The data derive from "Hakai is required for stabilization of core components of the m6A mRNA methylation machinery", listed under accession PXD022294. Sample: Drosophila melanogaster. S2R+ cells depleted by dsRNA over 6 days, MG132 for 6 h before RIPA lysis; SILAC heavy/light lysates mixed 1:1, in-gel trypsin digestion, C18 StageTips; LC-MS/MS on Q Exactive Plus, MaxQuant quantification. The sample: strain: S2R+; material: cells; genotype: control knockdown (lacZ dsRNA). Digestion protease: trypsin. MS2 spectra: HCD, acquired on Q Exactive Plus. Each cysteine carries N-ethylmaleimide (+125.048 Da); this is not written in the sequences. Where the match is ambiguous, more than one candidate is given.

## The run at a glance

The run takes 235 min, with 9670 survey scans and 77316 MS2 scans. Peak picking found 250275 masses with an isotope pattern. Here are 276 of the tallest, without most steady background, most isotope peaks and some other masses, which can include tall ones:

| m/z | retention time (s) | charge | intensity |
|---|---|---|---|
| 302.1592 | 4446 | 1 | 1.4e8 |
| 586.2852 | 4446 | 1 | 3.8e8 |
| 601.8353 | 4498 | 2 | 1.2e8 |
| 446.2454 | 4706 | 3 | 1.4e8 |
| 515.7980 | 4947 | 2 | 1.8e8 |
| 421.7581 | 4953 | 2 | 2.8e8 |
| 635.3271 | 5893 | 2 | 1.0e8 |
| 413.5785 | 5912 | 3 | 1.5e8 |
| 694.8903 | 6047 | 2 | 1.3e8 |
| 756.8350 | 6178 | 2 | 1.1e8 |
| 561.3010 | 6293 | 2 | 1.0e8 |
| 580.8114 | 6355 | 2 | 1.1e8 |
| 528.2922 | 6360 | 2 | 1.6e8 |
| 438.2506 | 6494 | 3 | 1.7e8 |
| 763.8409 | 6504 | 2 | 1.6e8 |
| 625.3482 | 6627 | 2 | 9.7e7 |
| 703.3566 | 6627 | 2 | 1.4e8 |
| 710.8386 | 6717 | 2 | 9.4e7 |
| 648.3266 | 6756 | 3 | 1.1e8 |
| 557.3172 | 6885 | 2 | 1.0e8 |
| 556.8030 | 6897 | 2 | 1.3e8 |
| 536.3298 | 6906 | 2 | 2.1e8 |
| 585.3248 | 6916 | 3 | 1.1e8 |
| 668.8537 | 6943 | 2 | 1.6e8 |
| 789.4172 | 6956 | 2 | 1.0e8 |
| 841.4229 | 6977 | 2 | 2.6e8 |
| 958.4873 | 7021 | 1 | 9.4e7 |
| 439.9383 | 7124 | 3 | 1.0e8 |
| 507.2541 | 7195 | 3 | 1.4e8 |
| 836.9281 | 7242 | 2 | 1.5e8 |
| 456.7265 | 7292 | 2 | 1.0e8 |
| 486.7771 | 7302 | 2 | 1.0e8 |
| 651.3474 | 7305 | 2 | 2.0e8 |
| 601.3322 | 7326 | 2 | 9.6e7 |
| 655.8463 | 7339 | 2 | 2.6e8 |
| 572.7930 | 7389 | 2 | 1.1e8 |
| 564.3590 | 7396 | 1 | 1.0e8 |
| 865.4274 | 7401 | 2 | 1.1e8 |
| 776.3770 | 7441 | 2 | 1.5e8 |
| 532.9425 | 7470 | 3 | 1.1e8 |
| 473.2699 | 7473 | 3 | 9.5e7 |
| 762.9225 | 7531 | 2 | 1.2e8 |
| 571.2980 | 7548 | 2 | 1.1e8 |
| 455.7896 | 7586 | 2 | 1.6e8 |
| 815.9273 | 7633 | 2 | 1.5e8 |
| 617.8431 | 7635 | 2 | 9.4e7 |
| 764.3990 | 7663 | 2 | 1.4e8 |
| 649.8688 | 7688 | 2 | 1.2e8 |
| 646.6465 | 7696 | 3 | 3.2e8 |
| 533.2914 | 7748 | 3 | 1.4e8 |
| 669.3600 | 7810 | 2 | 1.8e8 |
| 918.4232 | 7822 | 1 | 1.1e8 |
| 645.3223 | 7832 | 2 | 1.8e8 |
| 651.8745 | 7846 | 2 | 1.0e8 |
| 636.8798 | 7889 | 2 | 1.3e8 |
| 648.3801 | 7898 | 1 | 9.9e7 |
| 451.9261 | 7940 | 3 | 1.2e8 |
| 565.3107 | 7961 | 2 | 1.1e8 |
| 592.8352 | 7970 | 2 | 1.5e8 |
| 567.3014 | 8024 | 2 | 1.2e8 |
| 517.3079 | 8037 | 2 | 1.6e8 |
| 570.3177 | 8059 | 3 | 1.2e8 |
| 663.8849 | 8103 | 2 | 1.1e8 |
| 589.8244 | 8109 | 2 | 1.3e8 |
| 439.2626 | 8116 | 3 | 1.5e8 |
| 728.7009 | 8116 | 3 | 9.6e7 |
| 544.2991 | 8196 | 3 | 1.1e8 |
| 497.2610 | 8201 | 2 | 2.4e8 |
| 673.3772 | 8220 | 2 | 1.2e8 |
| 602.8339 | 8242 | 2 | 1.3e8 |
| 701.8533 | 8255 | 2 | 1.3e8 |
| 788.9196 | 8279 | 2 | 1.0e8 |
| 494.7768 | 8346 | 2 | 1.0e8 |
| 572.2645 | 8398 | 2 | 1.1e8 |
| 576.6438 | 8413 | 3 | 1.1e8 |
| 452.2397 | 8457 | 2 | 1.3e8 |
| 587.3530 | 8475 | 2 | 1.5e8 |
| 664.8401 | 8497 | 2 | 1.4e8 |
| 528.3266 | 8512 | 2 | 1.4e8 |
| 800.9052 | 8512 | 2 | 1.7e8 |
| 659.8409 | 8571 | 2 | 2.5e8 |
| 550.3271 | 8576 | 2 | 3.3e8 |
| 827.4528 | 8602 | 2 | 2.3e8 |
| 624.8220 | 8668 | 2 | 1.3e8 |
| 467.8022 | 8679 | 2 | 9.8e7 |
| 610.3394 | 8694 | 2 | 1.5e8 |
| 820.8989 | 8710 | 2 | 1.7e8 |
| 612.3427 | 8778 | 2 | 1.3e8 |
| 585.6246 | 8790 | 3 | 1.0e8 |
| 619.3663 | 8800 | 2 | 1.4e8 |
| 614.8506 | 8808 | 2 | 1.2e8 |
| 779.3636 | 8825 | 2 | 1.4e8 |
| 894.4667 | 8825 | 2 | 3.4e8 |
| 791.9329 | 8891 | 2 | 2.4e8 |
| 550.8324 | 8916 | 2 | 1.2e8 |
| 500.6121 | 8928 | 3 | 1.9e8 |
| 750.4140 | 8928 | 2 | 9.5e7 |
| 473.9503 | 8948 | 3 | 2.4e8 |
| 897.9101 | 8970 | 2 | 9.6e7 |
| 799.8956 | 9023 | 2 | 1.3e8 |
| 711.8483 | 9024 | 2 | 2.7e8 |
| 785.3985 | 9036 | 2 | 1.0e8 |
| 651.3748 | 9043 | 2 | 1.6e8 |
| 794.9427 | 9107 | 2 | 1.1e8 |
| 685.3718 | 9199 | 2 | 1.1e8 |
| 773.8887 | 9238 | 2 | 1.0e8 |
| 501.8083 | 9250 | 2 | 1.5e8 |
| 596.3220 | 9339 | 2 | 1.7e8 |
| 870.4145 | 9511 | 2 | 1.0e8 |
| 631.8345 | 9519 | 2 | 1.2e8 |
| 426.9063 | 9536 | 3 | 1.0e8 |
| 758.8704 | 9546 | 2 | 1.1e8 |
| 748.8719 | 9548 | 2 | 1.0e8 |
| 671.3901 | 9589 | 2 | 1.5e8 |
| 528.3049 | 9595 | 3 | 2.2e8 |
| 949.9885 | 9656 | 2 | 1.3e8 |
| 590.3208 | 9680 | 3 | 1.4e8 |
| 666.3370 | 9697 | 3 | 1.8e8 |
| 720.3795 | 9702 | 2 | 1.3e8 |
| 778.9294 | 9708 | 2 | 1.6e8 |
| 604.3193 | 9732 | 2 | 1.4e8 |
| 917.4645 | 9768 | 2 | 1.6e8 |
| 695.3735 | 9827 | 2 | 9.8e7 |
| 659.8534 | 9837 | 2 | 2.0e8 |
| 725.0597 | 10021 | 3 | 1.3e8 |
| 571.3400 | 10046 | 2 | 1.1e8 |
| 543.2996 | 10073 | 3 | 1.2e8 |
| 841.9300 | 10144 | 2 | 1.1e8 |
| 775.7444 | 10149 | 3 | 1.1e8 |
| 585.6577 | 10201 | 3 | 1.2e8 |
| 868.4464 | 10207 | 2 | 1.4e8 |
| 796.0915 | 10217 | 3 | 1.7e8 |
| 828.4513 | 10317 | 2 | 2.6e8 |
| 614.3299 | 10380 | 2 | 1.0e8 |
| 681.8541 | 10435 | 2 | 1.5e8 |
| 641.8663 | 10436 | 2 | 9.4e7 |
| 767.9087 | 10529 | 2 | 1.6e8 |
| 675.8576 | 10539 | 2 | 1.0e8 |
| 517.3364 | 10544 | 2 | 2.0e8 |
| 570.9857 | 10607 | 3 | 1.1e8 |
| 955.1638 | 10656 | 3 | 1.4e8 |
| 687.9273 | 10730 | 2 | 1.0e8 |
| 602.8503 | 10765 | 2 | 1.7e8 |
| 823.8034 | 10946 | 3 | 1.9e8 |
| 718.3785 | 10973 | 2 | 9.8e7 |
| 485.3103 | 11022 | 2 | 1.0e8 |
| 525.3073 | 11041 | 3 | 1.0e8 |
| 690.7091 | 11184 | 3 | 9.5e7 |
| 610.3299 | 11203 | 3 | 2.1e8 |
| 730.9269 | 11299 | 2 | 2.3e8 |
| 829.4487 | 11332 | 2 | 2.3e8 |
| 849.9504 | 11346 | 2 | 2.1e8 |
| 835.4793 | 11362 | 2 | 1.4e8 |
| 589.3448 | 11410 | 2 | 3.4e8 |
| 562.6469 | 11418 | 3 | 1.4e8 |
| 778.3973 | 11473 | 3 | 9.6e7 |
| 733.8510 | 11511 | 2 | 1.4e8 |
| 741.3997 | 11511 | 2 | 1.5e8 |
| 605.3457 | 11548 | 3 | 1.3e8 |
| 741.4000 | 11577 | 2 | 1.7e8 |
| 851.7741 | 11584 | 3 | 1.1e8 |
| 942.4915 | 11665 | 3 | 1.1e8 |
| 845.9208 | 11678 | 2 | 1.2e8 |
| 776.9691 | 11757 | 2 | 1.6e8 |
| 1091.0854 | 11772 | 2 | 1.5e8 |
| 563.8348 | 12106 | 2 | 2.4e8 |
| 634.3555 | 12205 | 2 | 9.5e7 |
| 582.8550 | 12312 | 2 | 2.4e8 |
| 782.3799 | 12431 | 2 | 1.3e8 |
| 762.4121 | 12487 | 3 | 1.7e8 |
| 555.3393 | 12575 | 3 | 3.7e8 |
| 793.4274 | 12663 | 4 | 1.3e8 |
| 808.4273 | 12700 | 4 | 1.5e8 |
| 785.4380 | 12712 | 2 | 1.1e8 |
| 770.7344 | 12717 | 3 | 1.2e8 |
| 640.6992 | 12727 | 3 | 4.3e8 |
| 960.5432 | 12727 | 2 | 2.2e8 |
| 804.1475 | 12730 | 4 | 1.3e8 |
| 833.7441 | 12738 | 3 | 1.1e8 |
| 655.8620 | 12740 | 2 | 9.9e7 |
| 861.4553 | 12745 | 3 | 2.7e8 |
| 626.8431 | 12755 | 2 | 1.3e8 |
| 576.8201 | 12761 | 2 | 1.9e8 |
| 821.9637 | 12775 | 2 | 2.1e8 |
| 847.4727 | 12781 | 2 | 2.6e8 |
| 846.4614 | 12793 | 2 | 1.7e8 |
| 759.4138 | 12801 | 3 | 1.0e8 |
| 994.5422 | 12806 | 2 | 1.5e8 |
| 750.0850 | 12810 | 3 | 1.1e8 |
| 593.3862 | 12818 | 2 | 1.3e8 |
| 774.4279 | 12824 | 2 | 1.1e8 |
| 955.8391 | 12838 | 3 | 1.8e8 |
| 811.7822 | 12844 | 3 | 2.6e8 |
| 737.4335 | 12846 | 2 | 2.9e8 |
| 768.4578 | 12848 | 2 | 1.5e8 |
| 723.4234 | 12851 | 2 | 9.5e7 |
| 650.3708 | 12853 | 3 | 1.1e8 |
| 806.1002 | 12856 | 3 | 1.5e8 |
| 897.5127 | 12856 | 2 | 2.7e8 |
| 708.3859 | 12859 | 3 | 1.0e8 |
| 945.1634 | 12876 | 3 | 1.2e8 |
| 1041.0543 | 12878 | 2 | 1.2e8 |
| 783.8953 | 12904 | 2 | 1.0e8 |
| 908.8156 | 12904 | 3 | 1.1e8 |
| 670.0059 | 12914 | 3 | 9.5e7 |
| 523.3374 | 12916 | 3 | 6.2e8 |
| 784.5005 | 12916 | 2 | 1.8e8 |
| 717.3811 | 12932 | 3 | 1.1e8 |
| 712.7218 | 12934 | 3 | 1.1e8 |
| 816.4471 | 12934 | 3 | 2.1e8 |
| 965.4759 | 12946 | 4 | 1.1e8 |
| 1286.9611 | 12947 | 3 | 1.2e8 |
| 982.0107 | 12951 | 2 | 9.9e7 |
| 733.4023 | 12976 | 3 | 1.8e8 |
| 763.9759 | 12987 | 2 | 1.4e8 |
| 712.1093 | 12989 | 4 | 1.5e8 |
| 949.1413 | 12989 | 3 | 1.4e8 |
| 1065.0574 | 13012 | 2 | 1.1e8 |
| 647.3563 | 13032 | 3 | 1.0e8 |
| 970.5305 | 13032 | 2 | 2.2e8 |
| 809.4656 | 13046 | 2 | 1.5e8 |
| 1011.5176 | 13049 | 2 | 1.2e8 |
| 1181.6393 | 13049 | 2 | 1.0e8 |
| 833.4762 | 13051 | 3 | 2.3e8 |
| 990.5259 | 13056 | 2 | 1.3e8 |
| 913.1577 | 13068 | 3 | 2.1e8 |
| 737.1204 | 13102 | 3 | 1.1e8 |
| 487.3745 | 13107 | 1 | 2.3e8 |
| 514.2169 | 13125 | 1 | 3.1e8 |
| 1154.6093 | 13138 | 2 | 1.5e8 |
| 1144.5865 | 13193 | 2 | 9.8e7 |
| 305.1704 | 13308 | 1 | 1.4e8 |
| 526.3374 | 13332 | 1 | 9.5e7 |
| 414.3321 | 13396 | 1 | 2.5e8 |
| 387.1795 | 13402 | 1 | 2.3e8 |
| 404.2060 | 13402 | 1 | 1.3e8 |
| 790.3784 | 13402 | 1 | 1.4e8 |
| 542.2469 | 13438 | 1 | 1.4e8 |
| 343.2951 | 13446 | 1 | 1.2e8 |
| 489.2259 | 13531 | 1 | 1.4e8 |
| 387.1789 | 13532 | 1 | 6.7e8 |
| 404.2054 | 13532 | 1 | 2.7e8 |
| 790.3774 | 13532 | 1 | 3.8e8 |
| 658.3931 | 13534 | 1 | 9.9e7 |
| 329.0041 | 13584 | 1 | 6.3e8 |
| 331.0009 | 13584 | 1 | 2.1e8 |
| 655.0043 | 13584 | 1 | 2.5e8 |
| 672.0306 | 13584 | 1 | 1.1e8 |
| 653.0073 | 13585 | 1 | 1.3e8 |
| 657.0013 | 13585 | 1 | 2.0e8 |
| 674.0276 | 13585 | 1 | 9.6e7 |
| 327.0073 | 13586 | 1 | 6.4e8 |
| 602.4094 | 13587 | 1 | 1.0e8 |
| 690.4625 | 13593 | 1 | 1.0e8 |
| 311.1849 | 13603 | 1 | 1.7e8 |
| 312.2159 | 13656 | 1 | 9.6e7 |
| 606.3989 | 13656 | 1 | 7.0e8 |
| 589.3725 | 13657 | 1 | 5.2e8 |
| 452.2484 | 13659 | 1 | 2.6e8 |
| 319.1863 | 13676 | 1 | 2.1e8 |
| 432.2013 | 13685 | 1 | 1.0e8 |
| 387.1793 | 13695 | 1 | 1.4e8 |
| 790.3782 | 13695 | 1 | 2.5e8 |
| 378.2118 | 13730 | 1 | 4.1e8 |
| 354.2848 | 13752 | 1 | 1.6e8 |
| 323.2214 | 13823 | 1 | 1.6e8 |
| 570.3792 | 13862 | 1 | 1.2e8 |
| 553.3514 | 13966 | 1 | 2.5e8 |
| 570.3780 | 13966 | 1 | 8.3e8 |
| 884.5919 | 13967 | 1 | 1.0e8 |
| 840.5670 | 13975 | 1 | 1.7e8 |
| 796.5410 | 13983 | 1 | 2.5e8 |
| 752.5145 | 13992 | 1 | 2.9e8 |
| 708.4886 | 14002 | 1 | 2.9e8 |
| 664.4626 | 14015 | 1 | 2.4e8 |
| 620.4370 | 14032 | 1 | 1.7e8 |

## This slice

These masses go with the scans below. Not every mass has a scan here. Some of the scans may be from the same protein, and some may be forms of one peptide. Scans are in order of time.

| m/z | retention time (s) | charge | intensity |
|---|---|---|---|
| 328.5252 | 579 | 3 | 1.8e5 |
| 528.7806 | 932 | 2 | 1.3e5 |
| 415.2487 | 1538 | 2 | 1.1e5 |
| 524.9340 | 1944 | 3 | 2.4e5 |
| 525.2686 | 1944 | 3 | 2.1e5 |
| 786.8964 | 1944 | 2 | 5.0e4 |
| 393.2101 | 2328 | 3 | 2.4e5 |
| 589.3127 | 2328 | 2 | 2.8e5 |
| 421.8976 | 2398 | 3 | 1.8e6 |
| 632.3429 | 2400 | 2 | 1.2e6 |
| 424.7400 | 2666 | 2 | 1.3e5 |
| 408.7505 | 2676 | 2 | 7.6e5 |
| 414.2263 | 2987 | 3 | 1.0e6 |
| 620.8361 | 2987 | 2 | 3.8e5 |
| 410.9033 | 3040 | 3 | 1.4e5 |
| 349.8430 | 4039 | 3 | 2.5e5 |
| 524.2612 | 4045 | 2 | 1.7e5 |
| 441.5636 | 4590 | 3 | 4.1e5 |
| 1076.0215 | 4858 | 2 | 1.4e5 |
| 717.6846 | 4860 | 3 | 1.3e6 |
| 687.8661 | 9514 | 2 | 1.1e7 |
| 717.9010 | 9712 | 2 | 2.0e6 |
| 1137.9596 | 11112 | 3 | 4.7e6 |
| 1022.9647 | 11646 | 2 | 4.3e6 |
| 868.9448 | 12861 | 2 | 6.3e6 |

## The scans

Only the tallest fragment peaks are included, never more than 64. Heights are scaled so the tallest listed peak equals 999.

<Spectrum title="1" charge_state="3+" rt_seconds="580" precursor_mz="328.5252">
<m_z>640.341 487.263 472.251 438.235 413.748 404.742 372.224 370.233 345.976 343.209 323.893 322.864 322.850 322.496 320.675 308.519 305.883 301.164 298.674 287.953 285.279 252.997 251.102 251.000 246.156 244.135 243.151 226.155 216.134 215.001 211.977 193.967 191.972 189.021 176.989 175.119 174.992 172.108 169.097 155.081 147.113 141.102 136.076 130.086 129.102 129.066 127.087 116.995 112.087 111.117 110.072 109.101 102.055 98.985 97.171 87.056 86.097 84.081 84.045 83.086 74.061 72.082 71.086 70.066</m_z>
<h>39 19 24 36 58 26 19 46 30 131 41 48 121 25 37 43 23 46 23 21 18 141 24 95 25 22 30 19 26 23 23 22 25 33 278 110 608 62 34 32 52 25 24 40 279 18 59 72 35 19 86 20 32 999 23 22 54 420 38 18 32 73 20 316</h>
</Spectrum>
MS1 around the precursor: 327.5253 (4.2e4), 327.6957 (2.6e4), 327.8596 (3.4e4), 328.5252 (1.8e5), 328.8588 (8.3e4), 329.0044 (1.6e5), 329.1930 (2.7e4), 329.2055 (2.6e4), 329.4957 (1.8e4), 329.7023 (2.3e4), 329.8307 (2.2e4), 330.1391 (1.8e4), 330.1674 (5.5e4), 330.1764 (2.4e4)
Potential peptides:
#1 KSKPAEPAR (very strong)
Explained peaks: 175.119 y1, 246.156 y2, 343.209 y3, 172.108 y3++, 472.251 y4, 640.341 y6, 320.675 y6++, 216.134 b2, 322.850 prec-NH3+++, 70.066 imm. P, 84.045 imm. E-H2O, 84.081 imm. K-NH3, 102.055 imm. E, 112.087 imm. R-NH3

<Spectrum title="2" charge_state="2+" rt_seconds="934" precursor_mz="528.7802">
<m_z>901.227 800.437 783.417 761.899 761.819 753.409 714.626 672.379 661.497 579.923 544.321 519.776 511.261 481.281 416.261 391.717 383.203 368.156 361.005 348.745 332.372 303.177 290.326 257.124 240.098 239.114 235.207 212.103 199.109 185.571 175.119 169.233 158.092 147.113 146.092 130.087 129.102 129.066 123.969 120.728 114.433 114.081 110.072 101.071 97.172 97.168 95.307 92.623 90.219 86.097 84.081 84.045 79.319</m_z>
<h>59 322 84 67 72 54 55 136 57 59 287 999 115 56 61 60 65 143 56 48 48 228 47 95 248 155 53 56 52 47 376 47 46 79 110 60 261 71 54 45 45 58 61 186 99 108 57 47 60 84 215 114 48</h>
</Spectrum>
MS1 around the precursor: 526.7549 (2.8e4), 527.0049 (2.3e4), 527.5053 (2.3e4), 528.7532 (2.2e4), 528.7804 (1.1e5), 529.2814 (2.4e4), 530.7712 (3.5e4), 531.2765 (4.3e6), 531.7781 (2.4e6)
Potential peptides:
#1 QQQQQIQR (strong)
#2 QQQQQLQR (very weak)
These differ only by I and L, which have the same mass.
Explained peaks for the first candidate: 175.119 y1, 303.177 y2, 416.261 y3, 544.321 y4, 672.379 y5, 800.437 y6, 257.124 b2, 158.092 y1-NH3, 783.417 y6-NH3, 239.114 b2-H2O, 240.098 b2-NH3, 368.156 b3-NH3, 101.071 a1, 519.776 prec-H2O++, 84.045 imm. Q-NH3, 86.097 imm. L/I

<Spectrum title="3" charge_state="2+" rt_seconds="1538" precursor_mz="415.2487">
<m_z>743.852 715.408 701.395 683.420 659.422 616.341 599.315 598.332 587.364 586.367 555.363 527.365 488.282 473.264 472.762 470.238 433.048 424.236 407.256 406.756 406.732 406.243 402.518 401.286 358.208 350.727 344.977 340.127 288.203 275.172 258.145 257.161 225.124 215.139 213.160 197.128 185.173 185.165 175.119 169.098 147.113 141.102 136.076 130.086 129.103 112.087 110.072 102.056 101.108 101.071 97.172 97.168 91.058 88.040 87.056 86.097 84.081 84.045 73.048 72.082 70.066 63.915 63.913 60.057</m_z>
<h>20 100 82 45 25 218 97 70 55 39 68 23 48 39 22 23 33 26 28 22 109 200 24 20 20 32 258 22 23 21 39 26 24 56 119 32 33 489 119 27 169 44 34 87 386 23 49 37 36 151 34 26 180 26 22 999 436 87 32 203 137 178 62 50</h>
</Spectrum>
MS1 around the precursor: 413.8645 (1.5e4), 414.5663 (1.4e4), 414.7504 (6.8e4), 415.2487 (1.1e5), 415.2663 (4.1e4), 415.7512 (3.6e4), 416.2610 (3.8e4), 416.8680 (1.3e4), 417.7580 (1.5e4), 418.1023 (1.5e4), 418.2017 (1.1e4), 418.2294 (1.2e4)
Potential peptides:
#1 KDNAILR (strong)
Explained peaks: 175.119 y1, 288.203 y2, 401.286 y3, 586.367 y5, 701.395 y6, 101.108 a1, 406.243 prec-H2O++, 406.732 prec-NH3++, 84.081 imm. K-NH3, 86.097 imm. L/I, 87.056 imm. N, 88.040 imm. D, 112.087 imm. R-NH3

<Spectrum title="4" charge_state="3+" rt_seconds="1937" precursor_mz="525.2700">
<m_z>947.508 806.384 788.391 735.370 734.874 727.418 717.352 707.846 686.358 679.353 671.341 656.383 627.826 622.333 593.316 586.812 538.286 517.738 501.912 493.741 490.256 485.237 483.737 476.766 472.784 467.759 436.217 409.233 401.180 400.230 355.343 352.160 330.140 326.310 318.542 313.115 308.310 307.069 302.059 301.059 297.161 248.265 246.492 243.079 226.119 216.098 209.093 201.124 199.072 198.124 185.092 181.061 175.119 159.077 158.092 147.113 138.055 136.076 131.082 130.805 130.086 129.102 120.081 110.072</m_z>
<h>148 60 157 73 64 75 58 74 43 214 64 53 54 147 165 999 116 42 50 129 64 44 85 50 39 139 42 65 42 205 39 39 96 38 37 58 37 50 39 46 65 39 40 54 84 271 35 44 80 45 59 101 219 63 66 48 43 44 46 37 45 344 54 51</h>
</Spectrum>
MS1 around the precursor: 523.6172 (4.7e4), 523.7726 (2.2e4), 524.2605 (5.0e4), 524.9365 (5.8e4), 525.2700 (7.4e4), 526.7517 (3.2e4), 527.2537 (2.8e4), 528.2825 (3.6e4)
Potential peptides:
#1 SQNAPQGYAQKPQR picked at isotope +1 (very strong)
Explained peaks: 175.119 y1, 400.230 y3, 656.383 y5, 727.418 y6, 947.508 y8, 538.286 y9++, 586.812 y10++, 622.333 y11++, 679.353 y12++, 216.098 b2, 330.140 b3, 401.180 b4, 158.092 y1-NH3, 734.874 y13-NH3++, 199.072 b2-NH3, 313.115 b3-NH3, 198.124 int PQ-CO, 226.119 int PQ, 136.076 imm. Y, 735.370 y13-NH3++ isotope

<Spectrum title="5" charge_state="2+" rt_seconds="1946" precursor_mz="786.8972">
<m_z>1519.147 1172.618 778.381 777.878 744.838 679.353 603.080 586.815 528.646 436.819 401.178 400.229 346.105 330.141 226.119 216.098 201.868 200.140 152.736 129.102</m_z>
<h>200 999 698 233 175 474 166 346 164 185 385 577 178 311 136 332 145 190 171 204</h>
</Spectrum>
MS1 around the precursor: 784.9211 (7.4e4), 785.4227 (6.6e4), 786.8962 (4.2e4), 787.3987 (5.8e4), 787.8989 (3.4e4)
Potential peptides:
#1 SQNAPQGYAQKPQR (strong)
Explained peaks: 400.229 y3, 1172.618 y10, 586.815 y10++, 679.353 y12++, 216.098 b2, 330.141 b3, 401.178 b4, 778.381 prec-NH3++, 226.119 int PQ

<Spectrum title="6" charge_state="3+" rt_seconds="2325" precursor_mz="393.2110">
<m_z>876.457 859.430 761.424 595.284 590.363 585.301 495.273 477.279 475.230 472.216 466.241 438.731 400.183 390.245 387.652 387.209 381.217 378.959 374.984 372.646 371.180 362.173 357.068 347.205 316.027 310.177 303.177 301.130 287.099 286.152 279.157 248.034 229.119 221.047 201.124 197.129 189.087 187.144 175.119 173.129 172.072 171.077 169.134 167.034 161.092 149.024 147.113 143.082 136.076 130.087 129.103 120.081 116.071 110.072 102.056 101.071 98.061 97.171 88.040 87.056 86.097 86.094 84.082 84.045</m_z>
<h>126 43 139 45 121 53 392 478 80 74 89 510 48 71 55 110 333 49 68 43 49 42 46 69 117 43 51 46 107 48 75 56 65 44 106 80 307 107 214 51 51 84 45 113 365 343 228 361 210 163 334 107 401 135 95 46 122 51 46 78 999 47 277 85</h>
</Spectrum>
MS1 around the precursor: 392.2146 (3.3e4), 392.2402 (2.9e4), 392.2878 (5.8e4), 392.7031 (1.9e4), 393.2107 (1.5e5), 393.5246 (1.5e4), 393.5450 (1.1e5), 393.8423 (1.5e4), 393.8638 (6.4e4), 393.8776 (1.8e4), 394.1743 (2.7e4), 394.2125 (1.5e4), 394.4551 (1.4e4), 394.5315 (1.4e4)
Potential peptides:
#1 STLDGNISSKR (very strong)
Explained peaks: 175.119 y1, 390.245 y3, 477.279 y4, 590.363 y5, 761.424 y7, 381.217 y7++, 876.457 y8, 438.731 y8++, 495.273 y9++, 189.087 b2, 859.430 y8-NH3, 171.077 b2-H2O, 161.092 a2, 387.209 prec-H2O+++, 172.072 int GN, 173.129 int IS-CO, 201.124 int IS, 229.119 int LD, 287.099 int DGN, 400.183 int LDGN, 84.082 imm. K-NH3, 86.097 imm. L/I, 87.056 imm. N, 88.040 imm. D
Likely interfering peptide: EREGLEYQR, charge 3, m/z 393.86; its peaks: 286.152 b2, 303.177 y2, 466.241 y3, 472.216 b4, 585.301 b5, 595.284 y4

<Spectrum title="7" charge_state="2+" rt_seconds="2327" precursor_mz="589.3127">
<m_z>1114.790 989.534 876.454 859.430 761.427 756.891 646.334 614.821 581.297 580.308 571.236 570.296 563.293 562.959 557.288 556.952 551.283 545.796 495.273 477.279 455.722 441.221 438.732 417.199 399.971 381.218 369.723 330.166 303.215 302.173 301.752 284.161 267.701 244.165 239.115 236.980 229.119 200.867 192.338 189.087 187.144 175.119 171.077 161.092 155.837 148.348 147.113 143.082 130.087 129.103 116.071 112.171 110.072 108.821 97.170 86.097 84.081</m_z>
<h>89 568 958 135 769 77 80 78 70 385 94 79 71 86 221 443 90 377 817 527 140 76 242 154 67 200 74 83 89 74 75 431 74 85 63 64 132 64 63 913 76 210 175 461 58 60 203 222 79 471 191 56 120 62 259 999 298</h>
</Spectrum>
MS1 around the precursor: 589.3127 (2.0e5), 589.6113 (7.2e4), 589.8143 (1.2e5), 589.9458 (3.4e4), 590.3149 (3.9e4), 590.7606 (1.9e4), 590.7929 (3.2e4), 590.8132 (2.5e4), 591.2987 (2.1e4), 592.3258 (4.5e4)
The same neutral mass as scan 6, in a different charge state and at about the same time. The peaks in common include that scan's b2, y1, y4, y7, y7++, y8, y8++ and y9++.
Potential peptides:
#1 STLDGNISSKR (very strong)
Explained peaks: 175.119 y1, 303.215 y2, 477.279 y4, 761.427 y7, 381.218 y7++, 876.454 y8, 438.732 y8++, 989.534 y9, 495.273 y9++, 545.796 y10++, 189.087 b2, 302.173 b3, 417.199 b4, 859.430 y8-NH3, 171.077 b2-H2O, 284.161 b3-H2O, 571.236 b6-NH3, 161.092 a2, 580.308 prec-H2O++, 229.119 int LD, 330.166 int TLD, 84.081 imm. K-NH3, 86.097 imm. L/I

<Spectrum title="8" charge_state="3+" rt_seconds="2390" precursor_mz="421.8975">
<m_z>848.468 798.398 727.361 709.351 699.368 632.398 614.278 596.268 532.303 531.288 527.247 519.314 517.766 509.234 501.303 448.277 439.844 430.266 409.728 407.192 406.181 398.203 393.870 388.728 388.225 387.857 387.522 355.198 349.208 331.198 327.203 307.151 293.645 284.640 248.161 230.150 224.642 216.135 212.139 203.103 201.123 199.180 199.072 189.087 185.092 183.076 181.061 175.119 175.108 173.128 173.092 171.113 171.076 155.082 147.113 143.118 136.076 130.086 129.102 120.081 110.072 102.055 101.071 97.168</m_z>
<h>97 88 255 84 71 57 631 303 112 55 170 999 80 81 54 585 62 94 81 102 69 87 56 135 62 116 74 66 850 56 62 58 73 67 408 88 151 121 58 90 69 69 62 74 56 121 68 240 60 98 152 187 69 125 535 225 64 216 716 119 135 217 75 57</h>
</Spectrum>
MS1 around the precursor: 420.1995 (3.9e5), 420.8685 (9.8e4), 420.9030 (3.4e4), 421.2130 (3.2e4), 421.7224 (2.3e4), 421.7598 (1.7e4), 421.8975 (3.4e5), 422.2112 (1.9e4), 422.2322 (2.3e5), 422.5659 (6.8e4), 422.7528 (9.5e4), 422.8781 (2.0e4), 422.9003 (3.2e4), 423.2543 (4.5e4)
Potential peptides:
#1 EASKESLAVTTK (very strong)
Explained peaks: 147.113 y1, 248.161 y2, 349.208 y3, 175.108 y3++, 448.277 y4, 224.642 y4++, 519.314 y5, 632.398 y6, 848.468 y8, 532.303 y10++, 129.102 y1-H2O, 130.086 y1-NH3, 230.150 y2-H2O, 331.198 y3-H2O, 430.266 y4-H2O, 501.303 y5-H2O, 183.076 b2-H2O, 398.203 b4-H2O, 527.247 b5-H2O, 614.278 b6-H2O, 727.361 b7-H2O, 798.398 b8-H2O, 102.055 a1, 173.092 a2, 143.118 int AV-CO, 171.113 int AV, 173.128 int SL-CO, 185.092 int TT-H2O, 201.123 int SL, 203.103 int TT, 216.135 int SK

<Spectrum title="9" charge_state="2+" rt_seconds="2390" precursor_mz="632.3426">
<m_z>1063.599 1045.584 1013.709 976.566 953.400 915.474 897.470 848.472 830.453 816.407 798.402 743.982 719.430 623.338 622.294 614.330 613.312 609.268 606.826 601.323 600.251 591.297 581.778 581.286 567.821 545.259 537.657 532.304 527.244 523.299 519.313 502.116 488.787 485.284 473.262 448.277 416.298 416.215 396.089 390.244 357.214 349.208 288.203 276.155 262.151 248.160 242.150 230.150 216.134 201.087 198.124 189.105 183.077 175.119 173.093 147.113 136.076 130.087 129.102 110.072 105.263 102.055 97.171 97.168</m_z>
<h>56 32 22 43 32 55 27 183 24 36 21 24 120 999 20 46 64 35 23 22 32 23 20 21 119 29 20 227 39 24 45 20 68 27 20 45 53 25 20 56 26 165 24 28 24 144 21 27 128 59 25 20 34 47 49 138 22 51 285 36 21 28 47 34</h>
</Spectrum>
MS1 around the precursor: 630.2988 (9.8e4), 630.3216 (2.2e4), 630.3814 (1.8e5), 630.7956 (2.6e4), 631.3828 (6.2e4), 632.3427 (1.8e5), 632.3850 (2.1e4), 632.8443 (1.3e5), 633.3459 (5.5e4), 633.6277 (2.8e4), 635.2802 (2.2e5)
Same neutral mass as scan 8, at another charge and at about the same time. Recurring here: scan 8's y1, y2, y3, y4, y5, y8 and y10++.
Potential peptides:
#1 EASKESLAVTTK (very strong)
Explained peaks: 147.113 y1, 248.160 y2, 349.208 y3, 448.277 y4, 519.313 y5, 719.430 y7, 848.472 y8, 976.566 y9, 488.787 y9++, 1063.599 y10, 532.304 y10++, 567.821 y11++, 201.087 b2, 416.215 b4, 545.259 b5, 816.407 b8, 915.474 b9, 129.102 y1-H2O, 130.087 y1-NH3, 230.150 y2-H2O, 1045.584 y10-H2O, 523.299 y10-H2O++, 183.077 b2-H2O, 527.244 b5-H2O, 798.402 b8-H2O, 897.470 b9-H2O, 102.055 a1, 173.093 a2, 623.338 prec-H2O++, 198.124 int SK-H2O, 216.134 int SK

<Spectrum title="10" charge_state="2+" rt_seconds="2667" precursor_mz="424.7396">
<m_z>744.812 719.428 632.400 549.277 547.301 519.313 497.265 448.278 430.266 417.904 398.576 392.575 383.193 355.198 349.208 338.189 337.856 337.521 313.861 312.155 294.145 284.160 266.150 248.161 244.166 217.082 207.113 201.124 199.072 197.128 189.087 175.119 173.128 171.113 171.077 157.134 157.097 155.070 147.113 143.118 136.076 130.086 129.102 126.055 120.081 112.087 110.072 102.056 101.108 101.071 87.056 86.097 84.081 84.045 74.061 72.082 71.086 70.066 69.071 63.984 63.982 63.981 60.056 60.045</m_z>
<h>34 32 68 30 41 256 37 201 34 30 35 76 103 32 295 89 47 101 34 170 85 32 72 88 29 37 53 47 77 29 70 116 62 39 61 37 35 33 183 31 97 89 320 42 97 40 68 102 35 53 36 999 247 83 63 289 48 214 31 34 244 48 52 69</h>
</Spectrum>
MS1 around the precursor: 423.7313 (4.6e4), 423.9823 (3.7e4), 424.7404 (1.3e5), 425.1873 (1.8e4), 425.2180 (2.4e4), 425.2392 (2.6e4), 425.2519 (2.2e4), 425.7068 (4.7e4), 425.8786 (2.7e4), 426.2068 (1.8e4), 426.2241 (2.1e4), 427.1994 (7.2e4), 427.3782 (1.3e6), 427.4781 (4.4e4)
Compared with scan 9, the neutral mass is about 415.21 Da lighter. The peaks in common include scan 9's y1, y2, y3, y4, y5 and y7.
Potential peptides:
#1 ESLAVTTK (very strong)
Explained peaks: 147.113 y1, 248.161 y2, 349.208 y3, 448.278 y4, 519.313 y5, 632.400 y6, 719.428 y7, 217.082 b2, 129.102 y1-H2O, 130.086 y1-NH3, 430.266 y4-H2O, 199.072 b2-H2O, 312.155 b3-H2O, 383.193 b4-H2O, 102.056 a1, 189.087 a2, 143.118 int AV-CO, 171.113 int AV, 173.128 int SL-CO, 201.124 int SL, 60.045 imm. S, 72.082 imm. V, 74.061 imm. T, 84.045 imm. E-H2O, 84.081 imm. K-NH3, 86.097 imm. L/I, 101.108 imm. K

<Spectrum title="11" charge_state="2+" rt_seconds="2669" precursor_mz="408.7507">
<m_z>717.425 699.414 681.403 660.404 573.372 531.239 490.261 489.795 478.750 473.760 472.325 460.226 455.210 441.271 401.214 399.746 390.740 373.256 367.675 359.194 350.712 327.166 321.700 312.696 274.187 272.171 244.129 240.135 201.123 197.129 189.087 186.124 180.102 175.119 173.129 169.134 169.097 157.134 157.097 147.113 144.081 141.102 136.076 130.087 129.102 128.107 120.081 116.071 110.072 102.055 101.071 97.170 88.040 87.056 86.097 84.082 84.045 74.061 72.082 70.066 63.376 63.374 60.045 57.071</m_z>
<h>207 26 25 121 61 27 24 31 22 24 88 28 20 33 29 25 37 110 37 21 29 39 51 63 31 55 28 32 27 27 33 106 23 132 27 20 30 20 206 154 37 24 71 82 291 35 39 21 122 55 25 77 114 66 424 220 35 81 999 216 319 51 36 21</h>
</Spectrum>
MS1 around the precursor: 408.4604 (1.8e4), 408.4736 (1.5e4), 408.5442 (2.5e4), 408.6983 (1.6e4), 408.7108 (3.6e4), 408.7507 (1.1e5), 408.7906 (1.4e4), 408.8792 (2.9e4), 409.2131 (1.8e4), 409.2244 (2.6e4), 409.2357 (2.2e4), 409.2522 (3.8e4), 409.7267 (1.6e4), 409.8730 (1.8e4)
Potential peptides:
#1 VGSTVVVR (very strong)
Explained peaks: 175.119 y1, 274.187 y2, 373.256 y3, 472.325 y4, 573.372 y5, 660.404 y6, 717.425 y7, 157.097 b2, 244.129 b3, 321.700 y6-H2O++, 699.414 y7-H2O, 327.166 b4-H2O, 129.102 a2, 399.746 prec-H2O++, 173.129 int TV-CO, 189.087 int ST, 201.123 int TV, 60.045 imm. S, 72.082 imm. V, 74.061 imm. T

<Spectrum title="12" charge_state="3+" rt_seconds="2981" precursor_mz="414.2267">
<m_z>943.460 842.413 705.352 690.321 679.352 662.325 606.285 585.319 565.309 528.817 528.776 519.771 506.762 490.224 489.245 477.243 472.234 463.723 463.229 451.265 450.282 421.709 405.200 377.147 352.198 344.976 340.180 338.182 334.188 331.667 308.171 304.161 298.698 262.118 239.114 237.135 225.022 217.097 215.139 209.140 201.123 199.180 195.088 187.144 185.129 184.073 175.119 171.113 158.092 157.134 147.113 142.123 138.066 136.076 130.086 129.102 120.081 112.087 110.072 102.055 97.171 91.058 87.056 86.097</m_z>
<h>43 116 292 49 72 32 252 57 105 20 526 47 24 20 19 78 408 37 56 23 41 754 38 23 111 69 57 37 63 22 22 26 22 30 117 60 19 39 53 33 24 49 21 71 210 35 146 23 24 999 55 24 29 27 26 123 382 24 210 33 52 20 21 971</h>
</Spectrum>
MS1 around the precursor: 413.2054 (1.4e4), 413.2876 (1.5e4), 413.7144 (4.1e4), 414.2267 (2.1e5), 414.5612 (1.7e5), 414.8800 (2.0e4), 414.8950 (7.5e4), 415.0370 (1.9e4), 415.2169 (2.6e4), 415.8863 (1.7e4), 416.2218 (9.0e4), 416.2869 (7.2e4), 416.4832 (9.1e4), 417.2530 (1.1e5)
Potential peptides:
#1 AIITHVENTSR (very strong)
Explained peaks: 175.119 y1, 477.243 y4, 606.285 y5, 705.352 y6, 842.413 y7, 421.709 y7++, 943.460 y8, 472.234 y8++, 528.776 y9++, 585.319 y10++, 185.129 b2, 158.092 y1-NH3, 463.229 y8-H2O++, 463.723 y8-NH3++, 519.771 y9-H2O++, 157.134 a2, 187.144 int IT-CO, 209.140 int HV-CO, 215.139 int IT, 237.135 int HV, 239.114 int TH, 334.188 int ITH-H2O, 338.182 int THV, 352.198 int ITH, 451.265 int ITHV, 86.097 imm. L/I, 87.056 imm. N, 102.055 imm. E, 110.072 imm. H, 112.087 imm. R-NH3

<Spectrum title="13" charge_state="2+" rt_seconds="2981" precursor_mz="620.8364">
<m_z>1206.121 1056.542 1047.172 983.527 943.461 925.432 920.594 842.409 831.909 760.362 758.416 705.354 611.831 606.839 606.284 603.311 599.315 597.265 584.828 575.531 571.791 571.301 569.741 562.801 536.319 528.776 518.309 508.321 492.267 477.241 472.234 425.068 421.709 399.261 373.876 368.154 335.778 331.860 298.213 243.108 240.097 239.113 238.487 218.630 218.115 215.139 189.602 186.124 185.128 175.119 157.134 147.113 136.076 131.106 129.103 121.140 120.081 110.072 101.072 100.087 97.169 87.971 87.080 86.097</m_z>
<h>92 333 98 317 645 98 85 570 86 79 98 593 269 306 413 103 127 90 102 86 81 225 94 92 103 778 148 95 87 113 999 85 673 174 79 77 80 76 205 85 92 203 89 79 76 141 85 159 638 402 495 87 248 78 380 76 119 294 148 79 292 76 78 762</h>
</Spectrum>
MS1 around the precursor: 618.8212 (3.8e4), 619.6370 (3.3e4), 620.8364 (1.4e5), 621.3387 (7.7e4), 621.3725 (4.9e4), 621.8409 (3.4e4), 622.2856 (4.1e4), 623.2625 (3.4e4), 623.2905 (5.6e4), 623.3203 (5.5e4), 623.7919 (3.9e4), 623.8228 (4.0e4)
Same neutral mass as scan 12, at another charge and at about the same time. The peaks in common include scan 12's y4, y5, y6, y7, y7++, y8, y8++ and y9++.
Potential peptides:
#1 AIITHVENTSR (very strong)
Explained peaks: 175.119 y1, 477.241 y4, 606.284 y5, 705.354 y6, 842.409 y7, 421.709 y7++, 943.461 y8, 472.234 y8++, 1056.542 y9, 528.776 y9++, 185.128 b2, 298.213 b3, 399.261 b4, 536.319 b5, 518.309 b5-H2O, 157.134 a2, 508.321 a5, 611.831 prec-H2O++, 215.139 int IT, 239.113 int TH, 86.097 imm. L/I, 110.072 imm. H

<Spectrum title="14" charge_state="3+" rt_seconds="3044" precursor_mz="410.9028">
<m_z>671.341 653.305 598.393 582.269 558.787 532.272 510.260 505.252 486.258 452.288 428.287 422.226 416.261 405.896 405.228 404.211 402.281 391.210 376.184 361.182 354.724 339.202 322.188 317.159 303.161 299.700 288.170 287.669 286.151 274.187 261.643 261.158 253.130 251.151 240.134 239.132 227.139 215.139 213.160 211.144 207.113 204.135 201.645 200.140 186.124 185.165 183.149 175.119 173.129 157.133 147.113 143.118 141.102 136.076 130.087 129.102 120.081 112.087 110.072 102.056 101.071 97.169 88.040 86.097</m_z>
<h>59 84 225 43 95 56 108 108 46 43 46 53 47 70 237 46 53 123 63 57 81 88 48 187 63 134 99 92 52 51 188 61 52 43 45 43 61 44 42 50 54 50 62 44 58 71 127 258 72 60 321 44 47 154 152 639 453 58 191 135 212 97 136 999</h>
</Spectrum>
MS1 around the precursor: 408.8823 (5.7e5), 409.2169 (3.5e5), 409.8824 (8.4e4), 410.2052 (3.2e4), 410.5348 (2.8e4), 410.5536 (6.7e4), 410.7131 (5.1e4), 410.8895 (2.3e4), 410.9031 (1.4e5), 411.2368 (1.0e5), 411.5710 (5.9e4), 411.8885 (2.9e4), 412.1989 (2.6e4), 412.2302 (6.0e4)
Potential peptides:
#1 [-17.0265]-QKQHQPLQLK (very strong)
Explained peaks: 147.113 y1, 598.393 y5, 299.700 y5++, 240.134 b2, 505.252 b4, 253.130 b4++, 317.159 b5++, 422.226 b7++, 486.258 b8++, 129.102 y1-H2O, 130.087 y1-NH3, 405.228 prec-NH3+++, 339.202 int QPL, 452.288 int PLQL, 86.097 imm. L/I, 101.071 imm. Q, 110.072 imm. H

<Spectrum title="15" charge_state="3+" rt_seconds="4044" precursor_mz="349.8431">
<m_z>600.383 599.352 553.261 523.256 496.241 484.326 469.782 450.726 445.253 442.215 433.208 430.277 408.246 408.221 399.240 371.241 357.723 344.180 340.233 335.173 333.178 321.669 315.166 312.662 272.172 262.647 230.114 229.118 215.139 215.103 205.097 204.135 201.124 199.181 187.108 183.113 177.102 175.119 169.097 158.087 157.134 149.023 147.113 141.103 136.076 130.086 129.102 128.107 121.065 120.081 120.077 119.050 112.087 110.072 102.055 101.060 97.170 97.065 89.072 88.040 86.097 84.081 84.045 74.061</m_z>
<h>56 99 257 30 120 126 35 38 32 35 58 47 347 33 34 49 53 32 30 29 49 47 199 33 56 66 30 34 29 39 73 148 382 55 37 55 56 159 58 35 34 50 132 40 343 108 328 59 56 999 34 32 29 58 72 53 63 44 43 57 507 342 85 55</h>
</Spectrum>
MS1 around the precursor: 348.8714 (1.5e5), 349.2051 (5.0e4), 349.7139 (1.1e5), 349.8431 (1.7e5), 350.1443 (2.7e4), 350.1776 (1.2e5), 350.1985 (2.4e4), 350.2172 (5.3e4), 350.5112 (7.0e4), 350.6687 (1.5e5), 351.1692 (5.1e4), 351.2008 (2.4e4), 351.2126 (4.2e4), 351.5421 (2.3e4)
Potential peptides:
#1 FKEFYEGK (very strong)
Explained peaks: 147.113 y1, 74.061 y1++, 204.135 y2, 333.178 y3, 496.241 y4, 450.726 y7++, 129.102 y1-H2O, 130.086 y1-NH3, 187.108 y2-NH3, 315.166 y3-H2O, 158.087 y3-H2O++, 442.215 y7-NH3++, 84.045 imm. E-H2O, 84.081 imm. K-NH3, 102.055 imm. E, 120.081 imm. F, 136.076 imm. Y

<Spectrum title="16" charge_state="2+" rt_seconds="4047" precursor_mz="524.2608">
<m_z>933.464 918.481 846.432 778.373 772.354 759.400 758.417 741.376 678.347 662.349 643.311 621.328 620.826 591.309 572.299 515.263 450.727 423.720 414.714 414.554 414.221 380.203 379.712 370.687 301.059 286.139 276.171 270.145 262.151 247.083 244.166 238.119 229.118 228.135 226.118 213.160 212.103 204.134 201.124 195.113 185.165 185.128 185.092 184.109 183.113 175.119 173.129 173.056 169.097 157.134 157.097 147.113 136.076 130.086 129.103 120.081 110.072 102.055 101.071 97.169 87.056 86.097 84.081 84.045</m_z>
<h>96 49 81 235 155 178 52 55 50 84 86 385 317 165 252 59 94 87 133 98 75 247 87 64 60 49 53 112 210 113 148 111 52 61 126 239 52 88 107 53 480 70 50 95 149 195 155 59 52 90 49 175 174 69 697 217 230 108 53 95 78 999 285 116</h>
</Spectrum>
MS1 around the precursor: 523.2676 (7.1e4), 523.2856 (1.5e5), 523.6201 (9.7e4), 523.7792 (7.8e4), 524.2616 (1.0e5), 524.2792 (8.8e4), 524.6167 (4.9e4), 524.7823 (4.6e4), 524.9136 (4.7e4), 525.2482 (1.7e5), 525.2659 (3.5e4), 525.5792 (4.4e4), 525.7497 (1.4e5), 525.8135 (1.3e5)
The same neutral mass as scan 15, at another charge and at about the same time. The peaks in common include that scan's y1, y2 and y7++.
Potential peptides:
#1 FKEFYEGK (strong)
Explained peaks: 147.113 y1, 204.134 y2, 643.311 y5, 772.354 y6, 450.727 y7++, 276.171 b2, 129.103 y1-H2O, 130.086 y1-NH3, 84.045 imm. E-H2O, 84.081 imm. K-NH3, 102.055 imm. E, 120.081 imm. F, 136.076 imm. Y

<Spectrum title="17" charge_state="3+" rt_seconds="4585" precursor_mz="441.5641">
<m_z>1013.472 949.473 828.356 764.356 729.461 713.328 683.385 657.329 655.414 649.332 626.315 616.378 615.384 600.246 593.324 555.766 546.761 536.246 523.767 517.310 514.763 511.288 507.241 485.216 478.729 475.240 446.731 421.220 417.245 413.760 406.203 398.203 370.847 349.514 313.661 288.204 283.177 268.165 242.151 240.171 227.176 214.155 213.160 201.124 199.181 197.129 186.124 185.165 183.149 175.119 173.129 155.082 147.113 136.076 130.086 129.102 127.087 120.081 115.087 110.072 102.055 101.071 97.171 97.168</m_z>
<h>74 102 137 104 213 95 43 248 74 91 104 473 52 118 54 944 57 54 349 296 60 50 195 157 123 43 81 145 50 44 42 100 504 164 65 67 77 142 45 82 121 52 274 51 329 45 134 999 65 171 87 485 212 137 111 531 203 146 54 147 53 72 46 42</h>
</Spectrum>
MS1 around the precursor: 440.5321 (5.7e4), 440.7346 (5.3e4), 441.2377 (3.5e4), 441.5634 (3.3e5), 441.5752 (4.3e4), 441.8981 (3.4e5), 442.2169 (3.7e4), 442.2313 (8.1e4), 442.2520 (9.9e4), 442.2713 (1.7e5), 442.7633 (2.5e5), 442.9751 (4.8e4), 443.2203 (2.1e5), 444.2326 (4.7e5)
Potential peptides:
#1 LVPGKDLDYM[+15.9949]R (very strong)
Explained peaks: 175.119 y1, 485.216 y3, 600.246 y4, 713.328 y5, 828.356 y6, 478.729 y7++, 1013.472 y8, 507.241 y8++, 555.766 y9++, 370.847 y9+++, 213.160 b2, 421.220 y3-CH4SO, 536.246 y4-CH4SO, 649.332 y5-CH4SO, 764.356 y6-CH4SO, 446.731 y7-CH4SO++, 949.473 y8-CH4SO, 475.240 y8-CH4SO++, 523.767 y9-CH4SO++, 546.761 y9-H2O++, 593.324 b6-NH3, 185.165 a2, 283.177 int PGK, 398.203 int PGKD, 511.288 int PGKDL, 626.315 int PGKDLD, 136.076 imm. Y

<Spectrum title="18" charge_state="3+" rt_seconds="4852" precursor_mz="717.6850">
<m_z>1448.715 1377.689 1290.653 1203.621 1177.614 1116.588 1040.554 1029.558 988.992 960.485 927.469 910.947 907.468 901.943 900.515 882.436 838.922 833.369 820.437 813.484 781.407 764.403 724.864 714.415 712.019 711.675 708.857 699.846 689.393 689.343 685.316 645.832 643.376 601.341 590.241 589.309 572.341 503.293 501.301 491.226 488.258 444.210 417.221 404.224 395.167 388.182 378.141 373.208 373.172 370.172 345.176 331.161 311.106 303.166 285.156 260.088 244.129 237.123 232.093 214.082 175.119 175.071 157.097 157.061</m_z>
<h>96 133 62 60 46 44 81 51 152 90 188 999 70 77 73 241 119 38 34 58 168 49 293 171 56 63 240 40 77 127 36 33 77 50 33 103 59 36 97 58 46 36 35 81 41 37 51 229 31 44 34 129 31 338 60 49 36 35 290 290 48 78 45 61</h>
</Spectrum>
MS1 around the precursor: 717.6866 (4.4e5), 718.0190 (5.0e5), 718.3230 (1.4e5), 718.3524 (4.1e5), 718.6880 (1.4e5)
Potential peptides:
#1 SSGVGSDIASSSSESVAAAKPEK (very strong)
Explained peaks: 373.208 y3, 501.301 y4, 572.341 y5, 643.376 y6, 714.415 y7, 813.484 y8, 900.515 y9, 1029.558 y10, 1116.588 y11, 1203.621 y12, 1290.653 y13, 645.832 y13++, 1377.689 y14, 689.343 y14++, 1448.715 y15, 724.864 y15++, 781.407 y16++, 838.922 y17++, 882.436 y18++, 910.947 y19++, 960.485 y20++, 988.992 y21++, 175.071 b2, 232.093 b3, 331.161 b4, 388.182 b5, 590.241 b7, 901.943 y19-H2O++, 157.061 b2-H2O, 214.082 b3-H2O, 370.172 b5-H2O, 685.316 b8-H2O, 303.166 a4, 711.675 prec-H2O+++, 157.097 int GV, 244.129 int SGV, 260.088 int GSD, 373.172 int GSDI

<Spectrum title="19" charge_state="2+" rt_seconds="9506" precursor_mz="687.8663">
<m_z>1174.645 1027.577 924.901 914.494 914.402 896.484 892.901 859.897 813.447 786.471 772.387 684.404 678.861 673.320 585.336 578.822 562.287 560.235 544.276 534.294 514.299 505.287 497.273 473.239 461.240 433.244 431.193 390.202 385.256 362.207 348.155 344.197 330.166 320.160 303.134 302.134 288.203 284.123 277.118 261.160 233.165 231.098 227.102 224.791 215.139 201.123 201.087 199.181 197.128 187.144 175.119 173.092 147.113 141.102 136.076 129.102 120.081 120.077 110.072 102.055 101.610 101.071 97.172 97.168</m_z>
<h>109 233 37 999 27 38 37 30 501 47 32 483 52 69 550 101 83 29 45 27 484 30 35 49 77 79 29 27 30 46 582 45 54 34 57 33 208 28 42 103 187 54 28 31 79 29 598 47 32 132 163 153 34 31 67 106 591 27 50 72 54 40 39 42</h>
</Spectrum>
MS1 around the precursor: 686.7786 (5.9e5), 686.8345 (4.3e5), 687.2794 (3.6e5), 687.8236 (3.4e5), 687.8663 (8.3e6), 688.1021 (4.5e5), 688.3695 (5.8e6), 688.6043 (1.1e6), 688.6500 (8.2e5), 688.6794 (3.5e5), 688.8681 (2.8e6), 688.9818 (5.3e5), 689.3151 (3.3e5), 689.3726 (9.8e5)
Potential peptides:
#1 AEFLTEVAPEIR (very strong)
Explained peaks: 175.119 y1, 288.203 y2, 514.299 y4, 585.336 y5, 684.404 y6, 813.447 y7, 914.494 y8, 1027.577 y9, 1174.645 y10, 201.087 b2, 348.155 b3, 461.240 b4, 562.287 b5, 497.273 y4-NH3, 896.484 y8-H2O, 505.287 y9-H2O++, 578.822 y10-H2O++, 544.276 b5-H2O, 673.320 b6-H2O, 772.387 b7-H2O, 173.092 a2, 320.160 a3, 433.244 a4, 534.294 a5, 678.861 prec-H2O++, 187.144 int LT-CO, 197.128 int LT-H2O, 215.139 int LT, 227.102 int PE, 231.098 int TE, 233.165 int FL-CO, 261.160 int FL, 277.118 int EF, 330.166 int TEV, 344.197 int FLT-H2O, 362.207 int FLT, 390.202 int EFL, 102.055 imm. E, 120.081 imm. F

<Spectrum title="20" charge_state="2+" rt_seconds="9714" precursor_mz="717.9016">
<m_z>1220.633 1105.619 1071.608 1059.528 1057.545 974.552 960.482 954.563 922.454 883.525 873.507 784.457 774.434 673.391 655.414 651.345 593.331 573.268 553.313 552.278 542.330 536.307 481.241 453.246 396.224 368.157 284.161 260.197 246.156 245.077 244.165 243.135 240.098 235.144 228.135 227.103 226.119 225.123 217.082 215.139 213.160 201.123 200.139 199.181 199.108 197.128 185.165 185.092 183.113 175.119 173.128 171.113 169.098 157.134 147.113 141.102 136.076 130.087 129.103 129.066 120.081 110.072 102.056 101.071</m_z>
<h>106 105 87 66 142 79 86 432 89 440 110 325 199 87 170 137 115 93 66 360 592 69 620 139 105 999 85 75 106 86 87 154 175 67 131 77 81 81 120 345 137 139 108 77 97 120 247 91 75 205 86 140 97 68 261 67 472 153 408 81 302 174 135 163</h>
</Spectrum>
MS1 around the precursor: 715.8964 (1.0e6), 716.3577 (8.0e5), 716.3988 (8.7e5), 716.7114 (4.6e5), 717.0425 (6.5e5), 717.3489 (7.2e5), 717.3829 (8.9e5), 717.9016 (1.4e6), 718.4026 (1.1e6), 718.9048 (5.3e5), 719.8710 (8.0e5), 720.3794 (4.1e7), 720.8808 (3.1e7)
Potential peptides:
#1 [-17.0265]-QQQLAVEIPQAVK (very strong)
Explained peaks: 147.113 y1, 542.330 y5, 655.414 y6, 784.457 y7, 883.525 y8, 954.563 y9, 240.098 b2, 368.157 b3, 481.241 b4, 552.278 b5, 651.345 b6, 129.103 y1-H2O, 130.087 y1-NH3, 453.246 a4, 171.113 int AV, 215.139 int EI-CO, 225.123 int EI-H2O, 226.119 int PQ, 243.135 int EI, 396.224 int PQAV, 101.071 imm. Q, 102.056 imm. E

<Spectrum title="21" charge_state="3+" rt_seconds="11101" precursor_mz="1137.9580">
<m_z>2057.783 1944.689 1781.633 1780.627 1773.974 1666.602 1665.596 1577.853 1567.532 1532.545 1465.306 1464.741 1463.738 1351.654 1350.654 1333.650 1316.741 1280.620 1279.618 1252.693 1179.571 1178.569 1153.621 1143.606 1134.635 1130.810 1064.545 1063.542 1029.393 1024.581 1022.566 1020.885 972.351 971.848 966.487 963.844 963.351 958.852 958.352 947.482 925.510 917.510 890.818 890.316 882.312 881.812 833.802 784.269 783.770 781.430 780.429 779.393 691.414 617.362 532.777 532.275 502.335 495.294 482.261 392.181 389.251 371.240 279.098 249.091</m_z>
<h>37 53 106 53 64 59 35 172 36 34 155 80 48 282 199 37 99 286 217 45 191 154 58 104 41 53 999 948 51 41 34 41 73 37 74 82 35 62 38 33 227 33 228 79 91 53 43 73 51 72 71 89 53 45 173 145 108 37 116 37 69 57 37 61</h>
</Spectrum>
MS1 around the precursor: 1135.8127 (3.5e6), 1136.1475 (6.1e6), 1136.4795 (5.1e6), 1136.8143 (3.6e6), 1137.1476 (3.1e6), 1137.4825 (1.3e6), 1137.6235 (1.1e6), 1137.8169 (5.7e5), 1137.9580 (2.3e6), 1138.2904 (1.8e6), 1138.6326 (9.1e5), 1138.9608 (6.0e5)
Potential peptides:
#1 TPSPVPAEPAPVPKPATPVPEVVEVPEINPTVR picked at isotope +1 (strong)
Explained peaks: 925.510 y8, 1024.581 y9, 1153.621 y10, 1252.693 y11, 1577.853 y14, 1773.974 y16, 1134.635 y21++, 1316.741 y25++, 1465.306 y28++, 482.261 b5, 779.393 b8, 947.482 b10, 1143.606 b12, 917.510 b19++, 780.429 y14-H2O++

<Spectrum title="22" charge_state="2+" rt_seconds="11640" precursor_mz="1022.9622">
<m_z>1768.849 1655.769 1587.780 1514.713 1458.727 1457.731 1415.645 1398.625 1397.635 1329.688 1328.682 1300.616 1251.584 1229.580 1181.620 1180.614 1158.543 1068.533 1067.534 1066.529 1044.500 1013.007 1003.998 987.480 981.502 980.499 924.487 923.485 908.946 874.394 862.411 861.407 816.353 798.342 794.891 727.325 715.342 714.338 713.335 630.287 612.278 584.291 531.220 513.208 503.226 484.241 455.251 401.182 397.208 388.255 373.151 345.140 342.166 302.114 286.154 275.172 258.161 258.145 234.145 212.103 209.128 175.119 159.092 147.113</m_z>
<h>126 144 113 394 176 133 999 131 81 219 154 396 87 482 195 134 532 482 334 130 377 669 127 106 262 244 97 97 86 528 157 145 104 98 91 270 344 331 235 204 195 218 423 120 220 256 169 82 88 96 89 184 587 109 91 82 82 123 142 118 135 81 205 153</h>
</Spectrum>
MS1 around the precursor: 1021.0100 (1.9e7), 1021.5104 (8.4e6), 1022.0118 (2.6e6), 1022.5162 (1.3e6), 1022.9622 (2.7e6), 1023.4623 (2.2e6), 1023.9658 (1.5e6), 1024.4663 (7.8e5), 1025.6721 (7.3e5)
Potential peptides:
#1 GTADWVDAANGIFNESYSK (very strong)
Explained peaks: 147.113 y1, 234.145 y2, 397.208 y3, 484.241 y4, 727.325 y6, 874.394 y7, 987.480 y8, 1044.500 y9, 1158.543 y10, 1229.580 y11, 1300.616 y12, 1415.645 y13, 1514.713 y14, 345.140 b4, 531.220 b5, 630.287 b6, 816.353 b8, 1397.635 y13-H2O, 1398.625 y13-NH3, 212.103 b3-H2O, 513.208 b5-H2O, 612.278 b6-H2O, 798.342 b8-H2O, 503.226 a5, 258.161 int WV-CO, 286.154 int WV, 302.114 int DW, 373.151 int ADW, 401.182 int DWV, 159.092 imm. W

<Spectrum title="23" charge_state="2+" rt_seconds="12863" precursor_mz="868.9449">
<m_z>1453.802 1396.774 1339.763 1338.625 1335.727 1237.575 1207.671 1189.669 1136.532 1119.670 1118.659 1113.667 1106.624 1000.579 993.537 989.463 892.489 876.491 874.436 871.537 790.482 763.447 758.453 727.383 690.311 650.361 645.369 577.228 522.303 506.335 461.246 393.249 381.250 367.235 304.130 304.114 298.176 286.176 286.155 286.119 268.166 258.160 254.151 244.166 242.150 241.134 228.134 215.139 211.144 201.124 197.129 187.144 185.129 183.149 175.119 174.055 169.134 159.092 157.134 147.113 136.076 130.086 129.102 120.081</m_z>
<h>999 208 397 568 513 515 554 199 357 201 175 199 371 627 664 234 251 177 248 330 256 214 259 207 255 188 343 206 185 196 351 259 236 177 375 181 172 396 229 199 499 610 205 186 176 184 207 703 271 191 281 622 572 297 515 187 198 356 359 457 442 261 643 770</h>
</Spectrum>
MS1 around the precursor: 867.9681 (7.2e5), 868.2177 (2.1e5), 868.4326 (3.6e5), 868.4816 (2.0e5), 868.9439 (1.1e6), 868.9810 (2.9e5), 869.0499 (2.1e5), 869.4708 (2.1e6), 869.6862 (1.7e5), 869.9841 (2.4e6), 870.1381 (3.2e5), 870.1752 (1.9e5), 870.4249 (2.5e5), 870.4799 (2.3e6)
Potential peptides:
#1 ALTLTTFDALLDSCK (very strong)
Explained peaks: 147.113 y1, 577.228 y4, 690.311 y5, 874.436 y7, 989.463 y8, 1136.532 y9, 1237.575 y10, 1338.625 y11, 185.129 b2, 286.176 b3, 129.102 y1-H2O, 130.086 y1-NH3, 268.166 b3-H2O, 381.250 b4-H2O, 157.134 a2, 120.081 imm. F

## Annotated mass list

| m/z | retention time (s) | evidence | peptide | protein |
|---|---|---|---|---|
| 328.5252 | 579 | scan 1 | KSKPAEPAR | tud |
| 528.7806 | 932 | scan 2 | QQQQQIQR | tud (or a close relative) |
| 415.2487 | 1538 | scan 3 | KDNAILR | tud |
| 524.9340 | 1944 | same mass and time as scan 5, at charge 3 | SQNAPQGYAQKPQR | tud |
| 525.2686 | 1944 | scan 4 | SQNAPQGYAQKPQR picked at isotope +1 | tud |
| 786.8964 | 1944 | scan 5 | SQNAPQGYAQKPQR | tud |
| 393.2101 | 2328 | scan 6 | STLDGNISSKR | tud |
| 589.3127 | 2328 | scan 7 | STLDGNISSKR | tud |
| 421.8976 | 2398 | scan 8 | EASKESLAVTTK | tud |
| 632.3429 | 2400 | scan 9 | EASKESLAVTTK | tud |
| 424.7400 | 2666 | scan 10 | ESLAVTTK | tud |
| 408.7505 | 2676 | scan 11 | VGSTVVVR | tud |
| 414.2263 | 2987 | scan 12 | AIITHVENTSR | tud |
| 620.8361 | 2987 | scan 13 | AIITHVENTSR | tud |
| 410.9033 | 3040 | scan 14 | [-17.0265]-QKQHQPLQLK | tud |
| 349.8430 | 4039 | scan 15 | FKEFYEGK | tud |
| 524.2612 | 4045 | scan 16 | FKEFYEGK | tud |
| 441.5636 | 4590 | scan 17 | LVPGKDLDYM[+15.9949]R | tud |
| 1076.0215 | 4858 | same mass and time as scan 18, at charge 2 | SSGVGSDIASSSSESVAAAKPEK | tud |
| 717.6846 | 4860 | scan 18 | SSGVGSDIASSSSESVAAAKPEK | tud |
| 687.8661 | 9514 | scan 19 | AEFLTEVAPEIR | tud |
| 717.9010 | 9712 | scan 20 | [-17.0265]-QQQLAVEIPQAVK | tud |
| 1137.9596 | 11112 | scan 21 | TPSPVPAEPAPVPKPATPVPEVVEVPEINPTVR picked at isotope +1 | tud |
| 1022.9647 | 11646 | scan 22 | GTADWVDAANGIFNESYSK | tud |
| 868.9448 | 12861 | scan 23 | ALTLTTFDALLDSCK | tud |

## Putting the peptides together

- Scans 1, 2, 3, 4, 5, 6, 7, 8, 9, 10, 11, 12, 13, 14, 15, 16, 17, 18, 19, 20, 21, 22 and 23: 18 peptides of Protein tudor (tud, P25823). These scans cover residues 831-843, 870-877, 950-963, 966-999, 1055-1072, 1075-1081, 1197-1208, 1262-1269, 1481-1491, 1548-1556, 1567-1599, 1732-1750, 1971-1993 and 2100-2114 of its 2515 residues. 1 of the peptides could also come from a close relative.